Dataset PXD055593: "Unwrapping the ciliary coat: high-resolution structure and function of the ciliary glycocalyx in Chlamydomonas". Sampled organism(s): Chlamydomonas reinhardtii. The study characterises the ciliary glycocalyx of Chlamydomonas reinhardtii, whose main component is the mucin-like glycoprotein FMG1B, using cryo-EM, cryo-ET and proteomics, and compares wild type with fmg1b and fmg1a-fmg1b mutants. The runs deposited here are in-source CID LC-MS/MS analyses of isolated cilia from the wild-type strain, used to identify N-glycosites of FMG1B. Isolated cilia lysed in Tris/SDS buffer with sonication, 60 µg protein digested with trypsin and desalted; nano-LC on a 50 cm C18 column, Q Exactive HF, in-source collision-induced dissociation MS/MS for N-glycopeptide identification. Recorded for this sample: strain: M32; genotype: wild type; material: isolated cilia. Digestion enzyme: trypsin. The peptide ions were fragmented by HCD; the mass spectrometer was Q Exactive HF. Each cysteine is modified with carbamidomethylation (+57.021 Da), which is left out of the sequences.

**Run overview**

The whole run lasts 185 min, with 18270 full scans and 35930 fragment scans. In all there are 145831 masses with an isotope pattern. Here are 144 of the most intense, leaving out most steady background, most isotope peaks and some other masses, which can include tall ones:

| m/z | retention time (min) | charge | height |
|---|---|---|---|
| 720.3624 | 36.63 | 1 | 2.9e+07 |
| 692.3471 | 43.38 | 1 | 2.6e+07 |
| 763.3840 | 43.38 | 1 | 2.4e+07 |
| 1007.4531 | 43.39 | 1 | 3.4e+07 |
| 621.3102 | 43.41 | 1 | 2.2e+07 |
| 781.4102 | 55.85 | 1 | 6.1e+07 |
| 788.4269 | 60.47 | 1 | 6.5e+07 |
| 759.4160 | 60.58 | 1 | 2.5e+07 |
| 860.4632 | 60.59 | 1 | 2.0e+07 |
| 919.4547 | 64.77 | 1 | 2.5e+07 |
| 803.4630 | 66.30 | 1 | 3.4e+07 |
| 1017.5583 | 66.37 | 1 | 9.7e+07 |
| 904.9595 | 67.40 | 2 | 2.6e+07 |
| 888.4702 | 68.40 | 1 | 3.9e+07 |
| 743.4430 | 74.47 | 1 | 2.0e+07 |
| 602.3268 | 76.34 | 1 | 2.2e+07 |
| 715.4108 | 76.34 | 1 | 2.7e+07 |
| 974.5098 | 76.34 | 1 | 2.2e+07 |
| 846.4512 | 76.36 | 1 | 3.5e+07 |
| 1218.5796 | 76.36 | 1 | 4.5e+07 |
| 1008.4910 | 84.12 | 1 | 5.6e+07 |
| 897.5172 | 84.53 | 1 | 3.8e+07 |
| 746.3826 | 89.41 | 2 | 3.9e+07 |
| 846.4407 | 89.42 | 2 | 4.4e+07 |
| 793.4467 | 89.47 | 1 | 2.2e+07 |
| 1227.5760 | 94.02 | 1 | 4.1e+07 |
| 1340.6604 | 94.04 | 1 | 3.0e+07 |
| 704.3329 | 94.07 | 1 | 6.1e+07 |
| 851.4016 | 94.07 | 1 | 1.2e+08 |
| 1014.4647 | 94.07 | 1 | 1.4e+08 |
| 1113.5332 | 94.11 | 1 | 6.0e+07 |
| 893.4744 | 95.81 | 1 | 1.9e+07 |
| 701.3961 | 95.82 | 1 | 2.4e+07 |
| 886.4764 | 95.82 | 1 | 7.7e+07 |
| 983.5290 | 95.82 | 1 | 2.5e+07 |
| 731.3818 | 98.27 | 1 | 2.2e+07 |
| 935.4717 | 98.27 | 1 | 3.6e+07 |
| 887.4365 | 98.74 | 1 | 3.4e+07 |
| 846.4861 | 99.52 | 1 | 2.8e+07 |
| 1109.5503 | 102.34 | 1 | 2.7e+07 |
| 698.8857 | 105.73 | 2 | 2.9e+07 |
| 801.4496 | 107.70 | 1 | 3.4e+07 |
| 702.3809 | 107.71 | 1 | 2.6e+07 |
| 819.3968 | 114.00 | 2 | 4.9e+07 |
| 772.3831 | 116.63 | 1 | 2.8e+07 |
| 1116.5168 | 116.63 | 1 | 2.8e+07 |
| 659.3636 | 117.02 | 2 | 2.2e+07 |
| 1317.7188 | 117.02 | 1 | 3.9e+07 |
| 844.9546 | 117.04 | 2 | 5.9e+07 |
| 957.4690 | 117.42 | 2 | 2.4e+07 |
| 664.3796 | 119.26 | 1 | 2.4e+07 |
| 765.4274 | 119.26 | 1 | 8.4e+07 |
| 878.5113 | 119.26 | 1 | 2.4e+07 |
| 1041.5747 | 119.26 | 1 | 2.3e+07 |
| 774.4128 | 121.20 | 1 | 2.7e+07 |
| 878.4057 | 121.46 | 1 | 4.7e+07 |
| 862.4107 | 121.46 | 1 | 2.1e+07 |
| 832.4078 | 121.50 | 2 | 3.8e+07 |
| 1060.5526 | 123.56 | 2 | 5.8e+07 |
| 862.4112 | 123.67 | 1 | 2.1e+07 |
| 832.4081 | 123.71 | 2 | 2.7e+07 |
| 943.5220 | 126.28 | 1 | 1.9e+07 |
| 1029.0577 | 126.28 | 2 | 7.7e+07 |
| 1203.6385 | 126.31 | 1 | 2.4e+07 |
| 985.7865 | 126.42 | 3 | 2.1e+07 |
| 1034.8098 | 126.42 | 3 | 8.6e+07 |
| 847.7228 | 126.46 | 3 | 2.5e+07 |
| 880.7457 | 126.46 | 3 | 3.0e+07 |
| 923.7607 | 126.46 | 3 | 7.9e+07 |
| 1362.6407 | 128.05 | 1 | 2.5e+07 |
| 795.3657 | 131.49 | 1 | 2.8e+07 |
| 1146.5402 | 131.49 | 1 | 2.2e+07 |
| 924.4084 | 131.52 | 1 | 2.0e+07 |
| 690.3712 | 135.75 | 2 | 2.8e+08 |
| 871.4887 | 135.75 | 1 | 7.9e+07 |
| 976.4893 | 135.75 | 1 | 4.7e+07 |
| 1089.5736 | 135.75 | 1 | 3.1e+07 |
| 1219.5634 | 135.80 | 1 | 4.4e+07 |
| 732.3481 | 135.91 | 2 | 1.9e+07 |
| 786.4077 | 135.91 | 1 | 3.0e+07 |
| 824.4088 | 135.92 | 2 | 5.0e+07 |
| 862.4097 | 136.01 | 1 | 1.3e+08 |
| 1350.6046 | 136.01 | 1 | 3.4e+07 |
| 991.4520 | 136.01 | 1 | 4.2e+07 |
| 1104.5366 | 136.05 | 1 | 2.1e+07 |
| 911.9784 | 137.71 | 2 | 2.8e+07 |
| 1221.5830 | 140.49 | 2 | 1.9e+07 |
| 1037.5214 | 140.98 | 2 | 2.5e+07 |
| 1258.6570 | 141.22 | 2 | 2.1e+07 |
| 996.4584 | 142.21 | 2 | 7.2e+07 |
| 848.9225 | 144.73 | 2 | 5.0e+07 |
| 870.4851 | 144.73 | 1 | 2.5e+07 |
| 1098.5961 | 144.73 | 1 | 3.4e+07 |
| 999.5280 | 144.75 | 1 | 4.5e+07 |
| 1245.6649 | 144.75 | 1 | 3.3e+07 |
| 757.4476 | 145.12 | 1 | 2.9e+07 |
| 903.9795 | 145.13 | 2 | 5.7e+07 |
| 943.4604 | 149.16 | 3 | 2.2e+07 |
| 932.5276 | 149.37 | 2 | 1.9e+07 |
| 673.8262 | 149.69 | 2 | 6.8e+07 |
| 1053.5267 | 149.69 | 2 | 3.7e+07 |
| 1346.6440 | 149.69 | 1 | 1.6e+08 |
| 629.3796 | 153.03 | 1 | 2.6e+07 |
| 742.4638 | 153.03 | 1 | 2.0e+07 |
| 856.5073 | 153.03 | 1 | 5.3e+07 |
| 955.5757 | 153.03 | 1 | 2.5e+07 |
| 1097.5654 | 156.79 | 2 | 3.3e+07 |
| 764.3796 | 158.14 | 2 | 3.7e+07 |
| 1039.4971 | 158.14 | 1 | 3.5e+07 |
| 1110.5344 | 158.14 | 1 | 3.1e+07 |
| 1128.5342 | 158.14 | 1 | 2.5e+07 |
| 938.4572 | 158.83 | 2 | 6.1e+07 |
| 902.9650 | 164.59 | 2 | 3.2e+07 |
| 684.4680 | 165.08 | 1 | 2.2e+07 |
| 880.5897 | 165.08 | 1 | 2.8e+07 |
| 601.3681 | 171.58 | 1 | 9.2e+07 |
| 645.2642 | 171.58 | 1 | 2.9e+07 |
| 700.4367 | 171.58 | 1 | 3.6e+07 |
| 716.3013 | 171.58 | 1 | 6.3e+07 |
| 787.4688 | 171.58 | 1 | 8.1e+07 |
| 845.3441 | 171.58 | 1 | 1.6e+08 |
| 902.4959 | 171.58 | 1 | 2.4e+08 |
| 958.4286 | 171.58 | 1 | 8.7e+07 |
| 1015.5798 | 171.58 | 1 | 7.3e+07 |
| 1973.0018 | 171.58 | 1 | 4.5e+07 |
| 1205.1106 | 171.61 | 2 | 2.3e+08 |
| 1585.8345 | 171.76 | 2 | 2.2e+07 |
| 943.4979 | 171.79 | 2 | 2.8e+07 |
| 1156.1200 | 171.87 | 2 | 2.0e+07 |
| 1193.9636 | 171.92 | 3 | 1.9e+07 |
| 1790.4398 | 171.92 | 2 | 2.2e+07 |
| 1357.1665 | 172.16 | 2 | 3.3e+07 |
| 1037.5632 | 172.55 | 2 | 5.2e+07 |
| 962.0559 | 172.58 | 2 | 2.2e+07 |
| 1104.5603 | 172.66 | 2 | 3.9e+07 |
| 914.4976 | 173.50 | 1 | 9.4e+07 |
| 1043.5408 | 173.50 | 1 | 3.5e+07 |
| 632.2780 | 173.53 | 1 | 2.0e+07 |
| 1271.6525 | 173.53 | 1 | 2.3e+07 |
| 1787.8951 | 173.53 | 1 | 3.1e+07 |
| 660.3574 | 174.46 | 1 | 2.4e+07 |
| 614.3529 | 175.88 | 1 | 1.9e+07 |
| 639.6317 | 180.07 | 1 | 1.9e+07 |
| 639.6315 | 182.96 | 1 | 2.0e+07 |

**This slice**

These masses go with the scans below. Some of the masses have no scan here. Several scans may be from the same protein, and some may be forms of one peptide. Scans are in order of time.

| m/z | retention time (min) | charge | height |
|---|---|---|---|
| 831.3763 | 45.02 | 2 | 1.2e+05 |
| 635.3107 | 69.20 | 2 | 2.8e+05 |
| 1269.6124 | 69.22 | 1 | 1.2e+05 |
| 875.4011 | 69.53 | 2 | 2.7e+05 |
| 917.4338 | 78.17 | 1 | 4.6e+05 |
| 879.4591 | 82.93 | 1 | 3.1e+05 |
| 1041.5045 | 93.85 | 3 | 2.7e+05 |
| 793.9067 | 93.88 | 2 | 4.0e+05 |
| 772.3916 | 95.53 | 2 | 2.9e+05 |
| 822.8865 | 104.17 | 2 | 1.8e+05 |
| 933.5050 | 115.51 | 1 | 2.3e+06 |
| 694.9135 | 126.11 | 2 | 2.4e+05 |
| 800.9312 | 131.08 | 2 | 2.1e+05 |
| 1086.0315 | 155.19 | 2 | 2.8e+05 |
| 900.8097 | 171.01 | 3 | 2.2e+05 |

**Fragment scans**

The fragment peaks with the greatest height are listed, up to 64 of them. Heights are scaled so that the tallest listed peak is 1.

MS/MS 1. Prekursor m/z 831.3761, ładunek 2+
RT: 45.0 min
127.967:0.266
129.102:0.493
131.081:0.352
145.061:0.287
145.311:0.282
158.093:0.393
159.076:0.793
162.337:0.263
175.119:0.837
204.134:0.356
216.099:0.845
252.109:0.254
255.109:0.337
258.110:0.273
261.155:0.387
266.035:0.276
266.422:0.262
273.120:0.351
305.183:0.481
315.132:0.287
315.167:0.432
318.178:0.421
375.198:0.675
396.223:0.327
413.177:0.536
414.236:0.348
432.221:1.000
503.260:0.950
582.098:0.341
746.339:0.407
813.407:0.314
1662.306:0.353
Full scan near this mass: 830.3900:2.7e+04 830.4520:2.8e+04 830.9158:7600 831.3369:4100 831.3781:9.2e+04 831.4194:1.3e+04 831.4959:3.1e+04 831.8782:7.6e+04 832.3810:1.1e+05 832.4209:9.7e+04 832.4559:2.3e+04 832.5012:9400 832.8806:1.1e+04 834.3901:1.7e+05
What each peak is: 129.102 (y1-H2O) | 131.081 (a2) | 145.061 (internal GS) | 159.076 (b2) | 204.134 (y2) | 216.099 (b3) | 258.110 (internal GEA) | 261.155 (y3) | 273.120 (internal AGSG) | 315.132 (internal GEAG) | 318.178 (y4) | 375.198 (y5) | 413.177 (b6-H2O) | 432.221 (y6) | 503.260 (y7) | 746.339 (y10)
Plausible peptides: {"SAGSGALDGEAGGEAGGGGGK": 0.90}

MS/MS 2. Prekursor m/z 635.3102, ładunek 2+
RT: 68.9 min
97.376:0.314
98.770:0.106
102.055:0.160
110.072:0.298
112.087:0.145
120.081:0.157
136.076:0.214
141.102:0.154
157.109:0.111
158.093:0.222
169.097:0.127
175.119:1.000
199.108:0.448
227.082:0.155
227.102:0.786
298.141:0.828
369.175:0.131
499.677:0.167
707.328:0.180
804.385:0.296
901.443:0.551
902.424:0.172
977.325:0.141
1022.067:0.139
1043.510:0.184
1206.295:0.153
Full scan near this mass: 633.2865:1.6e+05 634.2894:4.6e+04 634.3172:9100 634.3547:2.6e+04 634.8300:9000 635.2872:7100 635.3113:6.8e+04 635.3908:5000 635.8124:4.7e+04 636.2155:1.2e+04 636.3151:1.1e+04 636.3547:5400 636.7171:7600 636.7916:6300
What each peak is: 102.055 (E immonium) | 112.087 (R-NH3 immonium) | 141.102 (internal AP-CO) | 157.109 (y1-H2O) | 158.093 (y1-NH3) | 169.097 (internal AP) | 175.119 (y1) | 199.108 (a2) | 227.102 (b2) | 298.141 (b3) | 369.175 (b4) | 707.328 (y7) | 804.385 (y8) | 901.443 (y9) | 1043.510 (y11)
Plausible peptides: {"PEAAPPAASSSER": 0.99}

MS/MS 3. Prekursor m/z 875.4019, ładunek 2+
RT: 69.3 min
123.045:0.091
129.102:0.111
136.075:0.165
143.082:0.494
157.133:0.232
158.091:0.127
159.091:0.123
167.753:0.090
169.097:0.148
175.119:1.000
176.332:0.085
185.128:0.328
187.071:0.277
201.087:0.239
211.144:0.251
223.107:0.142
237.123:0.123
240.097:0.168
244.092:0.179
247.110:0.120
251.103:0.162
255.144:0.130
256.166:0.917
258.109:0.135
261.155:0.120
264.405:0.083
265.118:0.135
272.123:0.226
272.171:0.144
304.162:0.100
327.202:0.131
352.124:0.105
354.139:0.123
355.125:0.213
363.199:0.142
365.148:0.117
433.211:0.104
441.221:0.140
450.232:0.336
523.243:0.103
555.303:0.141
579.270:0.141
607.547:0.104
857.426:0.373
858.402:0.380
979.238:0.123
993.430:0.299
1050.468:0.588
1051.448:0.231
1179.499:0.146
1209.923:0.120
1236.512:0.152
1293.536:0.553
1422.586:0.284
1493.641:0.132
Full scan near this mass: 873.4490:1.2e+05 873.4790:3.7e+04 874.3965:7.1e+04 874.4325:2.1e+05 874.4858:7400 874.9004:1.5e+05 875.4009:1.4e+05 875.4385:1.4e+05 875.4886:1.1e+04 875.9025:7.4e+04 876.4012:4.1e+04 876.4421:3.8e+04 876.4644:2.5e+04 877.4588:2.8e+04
What each peak is: 143.082 (b2) | 157.133 (internal AL-CO) | 158.091 (y1-NH3) | 159.091 (W immonium) | 175.119 (y1) | 185.128 (internal AL) | 187.071 (internal EG) | 201.087 (internal AE) | 240.097 (internal AEG-H2O) | 244.092 (internal EGG) | 256.166 (b3) | 258.109 (internal AEG) | 327.202 (b4) | 363.199 (y3) | 433.211 (y4-NH3) | 450.232 (y4) | 579.270 (y5) | 993.430 (y9) | 1050.468 (y10) | 1179.499 (y11) | 1236.512 (y12) | 1293.536 (y13) | 1422.586 (y14) | 1493.641 (y15)
Plausible peptides: {"AALAEGGEGGGNWESSTR via the M+1 peak": 0.99}

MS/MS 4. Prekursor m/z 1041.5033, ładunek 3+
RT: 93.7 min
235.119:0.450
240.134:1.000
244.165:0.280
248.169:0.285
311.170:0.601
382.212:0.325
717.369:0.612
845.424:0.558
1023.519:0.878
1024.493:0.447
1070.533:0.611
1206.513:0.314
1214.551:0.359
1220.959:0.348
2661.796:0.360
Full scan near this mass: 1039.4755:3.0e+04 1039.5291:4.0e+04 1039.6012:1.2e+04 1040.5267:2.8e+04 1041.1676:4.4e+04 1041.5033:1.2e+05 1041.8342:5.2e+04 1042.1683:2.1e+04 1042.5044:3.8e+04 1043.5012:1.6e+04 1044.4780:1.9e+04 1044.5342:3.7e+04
What each peak is: 235.119 (internal PH) | 240.134 (b3) | 311.170 (b4) | 382.212 (b5) | 717.369 (y9) | 845.424 (y11) | 1070.533 (y14)
Plausible peptides: {"AAPAAAGGLPHSATYYGSTYSGPGAGAGAGAGAASR via the M+1 peak": 0.60, "something else": 0.40}

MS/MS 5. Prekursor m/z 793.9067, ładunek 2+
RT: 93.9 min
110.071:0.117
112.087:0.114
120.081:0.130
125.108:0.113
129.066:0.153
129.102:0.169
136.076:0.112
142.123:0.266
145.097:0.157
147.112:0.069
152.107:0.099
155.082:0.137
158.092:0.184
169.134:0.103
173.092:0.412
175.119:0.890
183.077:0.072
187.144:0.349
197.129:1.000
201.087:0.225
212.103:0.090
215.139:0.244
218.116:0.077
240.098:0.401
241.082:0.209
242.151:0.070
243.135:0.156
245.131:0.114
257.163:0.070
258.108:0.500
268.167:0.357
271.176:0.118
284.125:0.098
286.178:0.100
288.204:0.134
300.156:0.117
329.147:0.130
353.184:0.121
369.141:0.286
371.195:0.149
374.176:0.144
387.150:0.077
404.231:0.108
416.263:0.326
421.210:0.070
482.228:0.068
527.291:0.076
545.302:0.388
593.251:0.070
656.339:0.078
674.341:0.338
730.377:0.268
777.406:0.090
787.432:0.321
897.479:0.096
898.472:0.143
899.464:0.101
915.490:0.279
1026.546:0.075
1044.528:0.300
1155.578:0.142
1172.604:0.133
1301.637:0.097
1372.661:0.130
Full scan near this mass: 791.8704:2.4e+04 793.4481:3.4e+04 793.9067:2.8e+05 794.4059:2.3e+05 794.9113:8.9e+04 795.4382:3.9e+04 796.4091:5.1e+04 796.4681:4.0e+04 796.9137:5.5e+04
What each peak is: 112.087 (R-NH3 immonium) | 145.097 (internal TA-CO) | 155.082 (internal TA-H2O) | 158.092 (y1-NH3) | 173.092 (internal TA) | 175.119 (y1) | 183.077 (internal AE-H2O) | 187.144 (a2) | 197.129 (b2-H2O) | 201.087 (internal AE) | 215.139 (b2) | 240.098 (internal EQ-H2O) | 242.151 (internal QL) | 243.135 (internal LE) | 258.108 (internal EQ) | 268.167 (b3-H2O) | 271.176 (y2-NH3) | 286.178 (b3) | 288.204 (y2) | 329.147 (internal AEQ) | 353.184 (internal EQL-H2O) | 369.141 (internal EQE-H2O) | 371.195 (internal EQL) | 387.150 (internal EQE) | 416.263 (y3) | 527.291 (y4-H2O) | 545.302 (y4) | 656.339 (y5-H2O) | 674.341 (y5) | 787.432 (y6) | 897.479 (y7-H2O) | 898.472 (y7-NH3) | 915.490 (y7) | 1044.528 (y8) | 1155.578 (y9-NH3) | 1172.604 (y9) | 1301.637 (y10) | 1372.661 (y11)
Plausible peptides: {"LTAEQEQLEEQLR": 0.99}

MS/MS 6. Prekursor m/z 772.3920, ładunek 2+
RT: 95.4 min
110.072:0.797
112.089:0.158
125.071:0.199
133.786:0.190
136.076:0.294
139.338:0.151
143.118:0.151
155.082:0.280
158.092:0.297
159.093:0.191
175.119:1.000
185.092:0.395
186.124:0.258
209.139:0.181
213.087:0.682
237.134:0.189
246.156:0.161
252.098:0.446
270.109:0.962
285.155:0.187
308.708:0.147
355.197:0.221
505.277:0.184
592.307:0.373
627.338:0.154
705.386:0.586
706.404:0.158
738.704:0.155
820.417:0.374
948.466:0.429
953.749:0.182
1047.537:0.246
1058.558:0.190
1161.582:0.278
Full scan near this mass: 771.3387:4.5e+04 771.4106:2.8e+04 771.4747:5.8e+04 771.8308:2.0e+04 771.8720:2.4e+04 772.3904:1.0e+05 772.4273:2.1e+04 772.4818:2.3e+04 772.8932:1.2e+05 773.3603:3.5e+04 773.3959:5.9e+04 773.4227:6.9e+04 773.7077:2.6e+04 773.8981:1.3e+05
What each peak is: 155.082 (internal PG) | 158.092 (y1-NH3) | 175.119 (y1) | 185.092 (a2) | 213.087 (b2) | 246.156 (y2) | 252.098 (b3-H2O) | 270.109 (b3) | 285.155 (internal GLN) | 505.277 (y5) | 592.307 (y6) | 705.386 (y7) | 820.417 (y8) | 948.466 (y9) | 1047.537 (y10) | 1161.582 (y11)
Plausible peptides: {"DPGLNVQDISGTTAR": 0.99}

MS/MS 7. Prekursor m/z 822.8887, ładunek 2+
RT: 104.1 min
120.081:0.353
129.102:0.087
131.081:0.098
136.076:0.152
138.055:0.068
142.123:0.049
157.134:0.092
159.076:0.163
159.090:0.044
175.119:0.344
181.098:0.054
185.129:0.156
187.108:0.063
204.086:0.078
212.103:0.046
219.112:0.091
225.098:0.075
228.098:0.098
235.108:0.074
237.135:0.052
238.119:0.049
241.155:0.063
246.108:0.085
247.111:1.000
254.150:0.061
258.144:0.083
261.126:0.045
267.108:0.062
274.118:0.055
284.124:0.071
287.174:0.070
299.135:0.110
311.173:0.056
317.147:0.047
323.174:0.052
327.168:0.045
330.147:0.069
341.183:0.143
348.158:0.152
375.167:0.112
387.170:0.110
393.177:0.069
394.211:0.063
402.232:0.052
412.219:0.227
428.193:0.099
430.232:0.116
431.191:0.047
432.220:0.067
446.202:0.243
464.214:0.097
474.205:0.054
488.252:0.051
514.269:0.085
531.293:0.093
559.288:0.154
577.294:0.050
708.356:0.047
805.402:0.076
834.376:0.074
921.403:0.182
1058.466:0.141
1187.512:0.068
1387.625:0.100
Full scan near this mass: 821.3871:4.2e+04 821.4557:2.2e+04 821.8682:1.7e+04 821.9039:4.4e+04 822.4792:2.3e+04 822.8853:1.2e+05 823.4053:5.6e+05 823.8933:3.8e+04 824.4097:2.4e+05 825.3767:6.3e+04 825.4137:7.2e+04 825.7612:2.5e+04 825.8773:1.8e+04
What each peak is: 131.081 (a2) | 159.076 (b2) | 159.090 (W immonium) | 175.119 (y1) | 258.144 (b3) | 327.168 (b4-H2O) | 432.220 (y3) | 834.376 (y6) | 921.403 (y7) | 1058.466 (y8) | 1187.512 (y9) | 1387.625 (y11)
Plausible peptides: {"SAVSLEHSSWEQER": 0.99}

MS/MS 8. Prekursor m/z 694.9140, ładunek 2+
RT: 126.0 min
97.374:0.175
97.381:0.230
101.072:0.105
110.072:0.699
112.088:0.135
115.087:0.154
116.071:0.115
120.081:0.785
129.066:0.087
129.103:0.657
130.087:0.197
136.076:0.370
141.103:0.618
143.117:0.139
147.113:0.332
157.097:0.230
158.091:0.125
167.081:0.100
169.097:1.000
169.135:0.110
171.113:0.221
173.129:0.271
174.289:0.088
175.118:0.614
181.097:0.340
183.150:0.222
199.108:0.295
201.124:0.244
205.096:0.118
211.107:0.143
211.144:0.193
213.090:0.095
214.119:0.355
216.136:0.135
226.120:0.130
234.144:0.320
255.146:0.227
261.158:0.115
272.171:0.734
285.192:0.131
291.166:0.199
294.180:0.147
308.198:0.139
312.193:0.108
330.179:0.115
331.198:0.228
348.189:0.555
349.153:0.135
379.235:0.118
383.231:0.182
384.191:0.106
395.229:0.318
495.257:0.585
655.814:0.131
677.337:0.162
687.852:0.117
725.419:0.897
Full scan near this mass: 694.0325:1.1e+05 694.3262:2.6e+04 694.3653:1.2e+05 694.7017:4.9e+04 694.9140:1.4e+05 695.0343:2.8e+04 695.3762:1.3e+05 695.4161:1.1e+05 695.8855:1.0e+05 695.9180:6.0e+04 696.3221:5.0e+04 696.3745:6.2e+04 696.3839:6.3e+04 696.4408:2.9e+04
What each peak is: 129.103 (y1-H2O) | 130.087 (y1-NH3) | 141.103 (a2) | 147.113 (y1) | 169.097 (b2) | 216.136 (y2-H2O) | 234.144 (y2) | 294.180 (internal LPT-H2O) | 308.198 (internal PLP) | 312.193 (internal LPT) | 331.198 (y3) | 379.235 (b4) | 383.231 (internal PTLA) | 395.229 (internal PPLS) | 725.419 (y7)
Plausible peptides: {"APLPTLAPPLSPSK": 0.90}

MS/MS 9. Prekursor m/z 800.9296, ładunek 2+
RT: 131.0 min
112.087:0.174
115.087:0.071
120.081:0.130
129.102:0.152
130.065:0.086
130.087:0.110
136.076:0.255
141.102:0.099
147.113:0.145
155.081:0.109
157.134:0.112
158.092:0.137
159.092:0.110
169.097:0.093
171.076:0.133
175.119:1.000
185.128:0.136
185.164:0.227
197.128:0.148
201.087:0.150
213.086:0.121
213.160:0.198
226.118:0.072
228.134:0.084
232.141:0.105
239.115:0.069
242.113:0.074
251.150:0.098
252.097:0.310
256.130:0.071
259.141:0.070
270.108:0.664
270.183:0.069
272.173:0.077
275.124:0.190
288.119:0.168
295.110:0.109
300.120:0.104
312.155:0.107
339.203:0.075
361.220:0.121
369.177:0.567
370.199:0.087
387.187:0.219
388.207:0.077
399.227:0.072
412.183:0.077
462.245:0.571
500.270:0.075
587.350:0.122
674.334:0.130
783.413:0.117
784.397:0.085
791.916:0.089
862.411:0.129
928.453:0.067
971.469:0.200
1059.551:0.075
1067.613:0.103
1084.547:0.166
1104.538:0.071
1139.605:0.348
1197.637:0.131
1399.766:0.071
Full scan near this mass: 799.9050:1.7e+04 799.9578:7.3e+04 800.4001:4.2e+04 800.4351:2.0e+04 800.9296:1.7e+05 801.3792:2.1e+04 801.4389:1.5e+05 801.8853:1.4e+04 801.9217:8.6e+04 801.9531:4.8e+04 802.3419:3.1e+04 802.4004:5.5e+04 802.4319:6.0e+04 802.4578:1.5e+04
What each peak is: 112.087 (R-NH3 immonium) | 158.092 (y1-NH3) | 159.092 (W immonium) | 175.119 (y1) | 185.164 (internal VL-CO) | 201.087 (b2) | 213.086 (internal PD) | 213.160 (internal VL) | 259.141 (y2-NH3) | 270.108 (b3-H2O) | 288.119 (b3) | 369.177 (b4-H2O) | 387.187 (b4) | 462.245 (y3) | 500.270 (b5) | 791.916 (precursor-H2O(2+)) | 971.469 (y8-NH3) | 1084.547 (y9-NH3) | 1139.605 (b11) | 1197.637 (y10-NH3)
Plausible peptides: {"[Acetyl]-ASSVLLGTRPDWTR": 0.99}

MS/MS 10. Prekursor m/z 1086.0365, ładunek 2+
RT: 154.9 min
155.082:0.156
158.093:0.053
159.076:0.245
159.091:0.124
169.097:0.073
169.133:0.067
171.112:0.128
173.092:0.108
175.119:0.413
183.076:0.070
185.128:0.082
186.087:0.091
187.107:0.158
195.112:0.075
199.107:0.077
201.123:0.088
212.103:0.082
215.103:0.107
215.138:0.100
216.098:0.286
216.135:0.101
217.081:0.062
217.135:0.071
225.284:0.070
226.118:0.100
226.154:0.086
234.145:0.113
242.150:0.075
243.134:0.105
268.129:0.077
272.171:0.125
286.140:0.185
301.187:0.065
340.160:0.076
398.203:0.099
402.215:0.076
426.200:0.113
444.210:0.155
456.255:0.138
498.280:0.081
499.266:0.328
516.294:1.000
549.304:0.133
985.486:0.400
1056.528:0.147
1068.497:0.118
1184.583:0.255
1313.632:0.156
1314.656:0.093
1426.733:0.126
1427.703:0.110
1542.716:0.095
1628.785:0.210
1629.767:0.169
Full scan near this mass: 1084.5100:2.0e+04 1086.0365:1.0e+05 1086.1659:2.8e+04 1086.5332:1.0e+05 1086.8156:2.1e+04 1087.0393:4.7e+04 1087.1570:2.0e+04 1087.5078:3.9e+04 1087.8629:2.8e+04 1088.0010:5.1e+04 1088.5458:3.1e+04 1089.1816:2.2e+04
What each peak is: 155.082 (internal PG) | 158.093 (y1-NH3) | 159.076 (b2) | 159.091 (W immonium) | 169.097 (internal AP) | 171.112 (internal GL) | 175.119 (y1) | 187.107 (internal VS) | 195.112 (internal PP) | 215.103 (internal DV) | 215.138 (internal IE-CO) | 216.098 (b3) | 226.118 (internal APG) | 242.150 (internal AGL) | 243.134 (internal IE) | 286.140 (internal GLD) | 402.215 (y3-NH3) | 426.200 (b5-H2O) | 444.210 (b5) | 498.280 (y4-H2O) | 499.266 (y4-NH3) | 516.294 (y4) | 985.486 (y8) | 1056.528 (y9) | 1184.583 (y11) | 1313.632 (y12) | 1628.785 (y15)
Plausible peptides: {"SAGLDVSDIEGAAPGWEPPFR": 0.99}

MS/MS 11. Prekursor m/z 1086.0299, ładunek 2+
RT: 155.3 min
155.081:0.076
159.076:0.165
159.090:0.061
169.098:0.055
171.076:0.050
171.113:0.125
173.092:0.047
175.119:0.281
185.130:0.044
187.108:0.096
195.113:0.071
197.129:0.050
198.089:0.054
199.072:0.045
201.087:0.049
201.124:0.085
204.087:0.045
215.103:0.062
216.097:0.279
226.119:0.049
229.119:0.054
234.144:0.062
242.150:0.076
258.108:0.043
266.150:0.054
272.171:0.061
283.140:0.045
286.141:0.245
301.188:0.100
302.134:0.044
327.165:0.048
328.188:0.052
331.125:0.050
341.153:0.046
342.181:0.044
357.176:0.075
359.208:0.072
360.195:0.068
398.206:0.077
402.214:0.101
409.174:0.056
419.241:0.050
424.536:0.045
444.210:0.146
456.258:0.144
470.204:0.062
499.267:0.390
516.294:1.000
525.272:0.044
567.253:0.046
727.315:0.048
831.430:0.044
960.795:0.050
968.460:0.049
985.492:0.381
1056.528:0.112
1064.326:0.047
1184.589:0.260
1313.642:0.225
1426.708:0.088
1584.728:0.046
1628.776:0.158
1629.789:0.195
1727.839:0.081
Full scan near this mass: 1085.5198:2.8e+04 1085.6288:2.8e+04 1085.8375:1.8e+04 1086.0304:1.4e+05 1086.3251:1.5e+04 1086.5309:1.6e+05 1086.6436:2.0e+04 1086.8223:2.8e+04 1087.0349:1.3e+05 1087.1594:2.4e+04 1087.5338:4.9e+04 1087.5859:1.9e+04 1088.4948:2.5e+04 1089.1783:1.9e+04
The same precursor as scan 10 and at about the same time. Recurring here: scan 10's b5, y1, y4, y8, y9, y11, y12 and y15.
What each peak is: 155.081 (internal PG) | 159.076 (b2) | 159.090 (W immonium) | 169.098 (internal AP) | 171.113 (internal GL) | 175.119 (y1) | 187.108 (internal VS) | 195.113 (internal PP) | 198.089 (b3-H2O) | 201.124 (internal LD-CO) | 215.103 (internal DV) | 216.097 (b3) | 226.119 (internal APG) | 229.119 (internal LD) | 242.150 (internal AGL) | 258.108 (internal EGA) | 286.141 (internal GLD) | 302.134 (internal DVS) | 328.188 (internal LDV) | 342.181 (internal PPF) | 357.176 (internal AGLD) | 402.214 (y3-NH3) | 419.241 (y3) | 444.210 (b5) | 470.204 (internal PGWE) | 499.267 (y4-NH3) | 516.294 (y4) | 525.272 (b6-H2O) | 567.253 (internal PGWEP) | 968.460 (y8-NH3) | 985.492 (y8) | 1056.528 (y9) | 1184.589 (y11) | 1313.642 (y12) | 1426.708 (y13) | 1628.776 (y15) | 1629.789 (y15+i) | 1727.839 (y16)
Plausible peptides: {"SAGLDVSDIEGAAPGWEPPFR": 0.99}

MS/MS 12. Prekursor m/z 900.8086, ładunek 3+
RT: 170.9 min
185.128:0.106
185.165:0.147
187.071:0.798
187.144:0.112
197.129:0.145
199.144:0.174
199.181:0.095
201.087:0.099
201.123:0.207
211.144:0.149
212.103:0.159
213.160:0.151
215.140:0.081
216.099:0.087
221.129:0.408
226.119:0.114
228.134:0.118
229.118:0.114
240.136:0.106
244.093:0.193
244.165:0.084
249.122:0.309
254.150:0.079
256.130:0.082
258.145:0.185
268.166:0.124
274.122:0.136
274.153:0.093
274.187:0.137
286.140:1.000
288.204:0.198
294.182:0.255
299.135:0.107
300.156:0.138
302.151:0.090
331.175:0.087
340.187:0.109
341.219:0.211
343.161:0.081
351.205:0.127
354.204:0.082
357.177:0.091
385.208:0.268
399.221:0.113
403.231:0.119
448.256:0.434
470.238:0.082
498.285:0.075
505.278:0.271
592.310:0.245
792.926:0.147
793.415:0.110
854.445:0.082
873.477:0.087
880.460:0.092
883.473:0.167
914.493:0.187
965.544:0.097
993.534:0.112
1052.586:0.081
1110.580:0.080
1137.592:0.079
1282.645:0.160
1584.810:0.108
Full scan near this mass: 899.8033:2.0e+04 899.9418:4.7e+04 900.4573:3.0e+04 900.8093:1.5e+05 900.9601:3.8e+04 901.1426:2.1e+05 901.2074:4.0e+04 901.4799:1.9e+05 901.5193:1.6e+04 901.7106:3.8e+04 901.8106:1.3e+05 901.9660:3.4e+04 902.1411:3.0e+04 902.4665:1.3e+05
What each peak is: 187.071 (b2) | 212.103 (internal GPG) | 258.145 (a3) | 286.140 (b3) | 294.182 (y2) | 299.135 (internal SGPG) | 302.151 (internal PGF) | 340.187 (internal PLE) | 341.219 (internal ILN) | 351.205 (y3) | 357.177 (internal LNE) | 385.208 (b4) | 448.256 (y4) | 470.238 (internal PDRT) | 505.278 (y5) | 592.310 (y6) | 792.926 (y15(2+))
Plausible peptides: {"GEVVILNEFDPDRTPLEALSGPGFK": 0.90}

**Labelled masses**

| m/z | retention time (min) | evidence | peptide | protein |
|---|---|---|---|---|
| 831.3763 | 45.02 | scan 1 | SAGSGALDGEAGGEAGGGGGK | Uncharacterized protein (A0A2K3CYM6) |
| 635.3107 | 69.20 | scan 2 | PEAAPPAASSSER | Uncharacterized protein (A0A2K3CYM6) |
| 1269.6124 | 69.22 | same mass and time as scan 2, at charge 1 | PEAAPPAASSSER | Uncharacterized protein (A0A2K3CYM6) |
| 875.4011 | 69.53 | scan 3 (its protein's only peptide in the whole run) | AALAEGGEGGGNWESSTR via the M+1 peak | Uncharacterized protein (A0A2K3DBQ1) (rests on one peptide) |
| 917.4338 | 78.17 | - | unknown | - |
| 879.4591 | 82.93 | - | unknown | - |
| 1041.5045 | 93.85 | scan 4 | AAPAAAGGLPHSATYYGSTYSGPGAGAGAGAGAASR via the M+1 peak (uncertain) | Uncharacterized protein (A0A2K3CWN0), if the peptide is right |
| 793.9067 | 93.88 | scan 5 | LTAEQEQLEEQLR | Uncharacterized protein (A0A2K3CYM6) |
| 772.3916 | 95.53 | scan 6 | DPGLNVQDISGTTAR | Uncharacterized protein (A0A2K3CWN0) |
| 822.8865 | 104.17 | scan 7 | SAVSLEHSSWEQER | Uncharacterized protein (A0A2K3CYM6) |
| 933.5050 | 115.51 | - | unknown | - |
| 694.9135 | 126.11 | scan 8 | APLPTLAPPLSPSK | Uncharacterized protein (A0A2K3CYM6) |
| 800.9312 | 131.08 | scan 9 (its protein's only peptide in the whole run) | [Acetyl]-ASSVLLGTRPDWTR | Kinesin motor domain-containing protein (A0A2K3CTI1) (rests on one peptide) |
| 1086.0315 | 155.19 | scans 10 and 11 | SAGLDVSDIEGAAPGWEPPFR | Uncharacterized protein (A0A2K3CWN0) |
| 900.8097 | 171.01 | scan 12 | GEVVILNEFDPDRTPLEALSGPGFK | Uncharacterized protein (A0A2K3CYM6) |

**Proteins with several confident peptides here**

- Scans 1, 2, 5, 7, 8 and 12: 6 peptides of Uncharacterized protein (CHLRE_14g630200v5, A0A2K3CYM6). These scans cover residues 92-105, 121-133, 156-176, 226-238, 283-307 and 618-631 of its 649 residues.
- Scans 6, 10 and 11: 2 peptides of Uncharacterized protein (CHLRE_15g640000v5, A0A2K3CWN0). These scans cover residues 196-216 and 225-239 of its 1213 residues. Scan 4 may belong here too.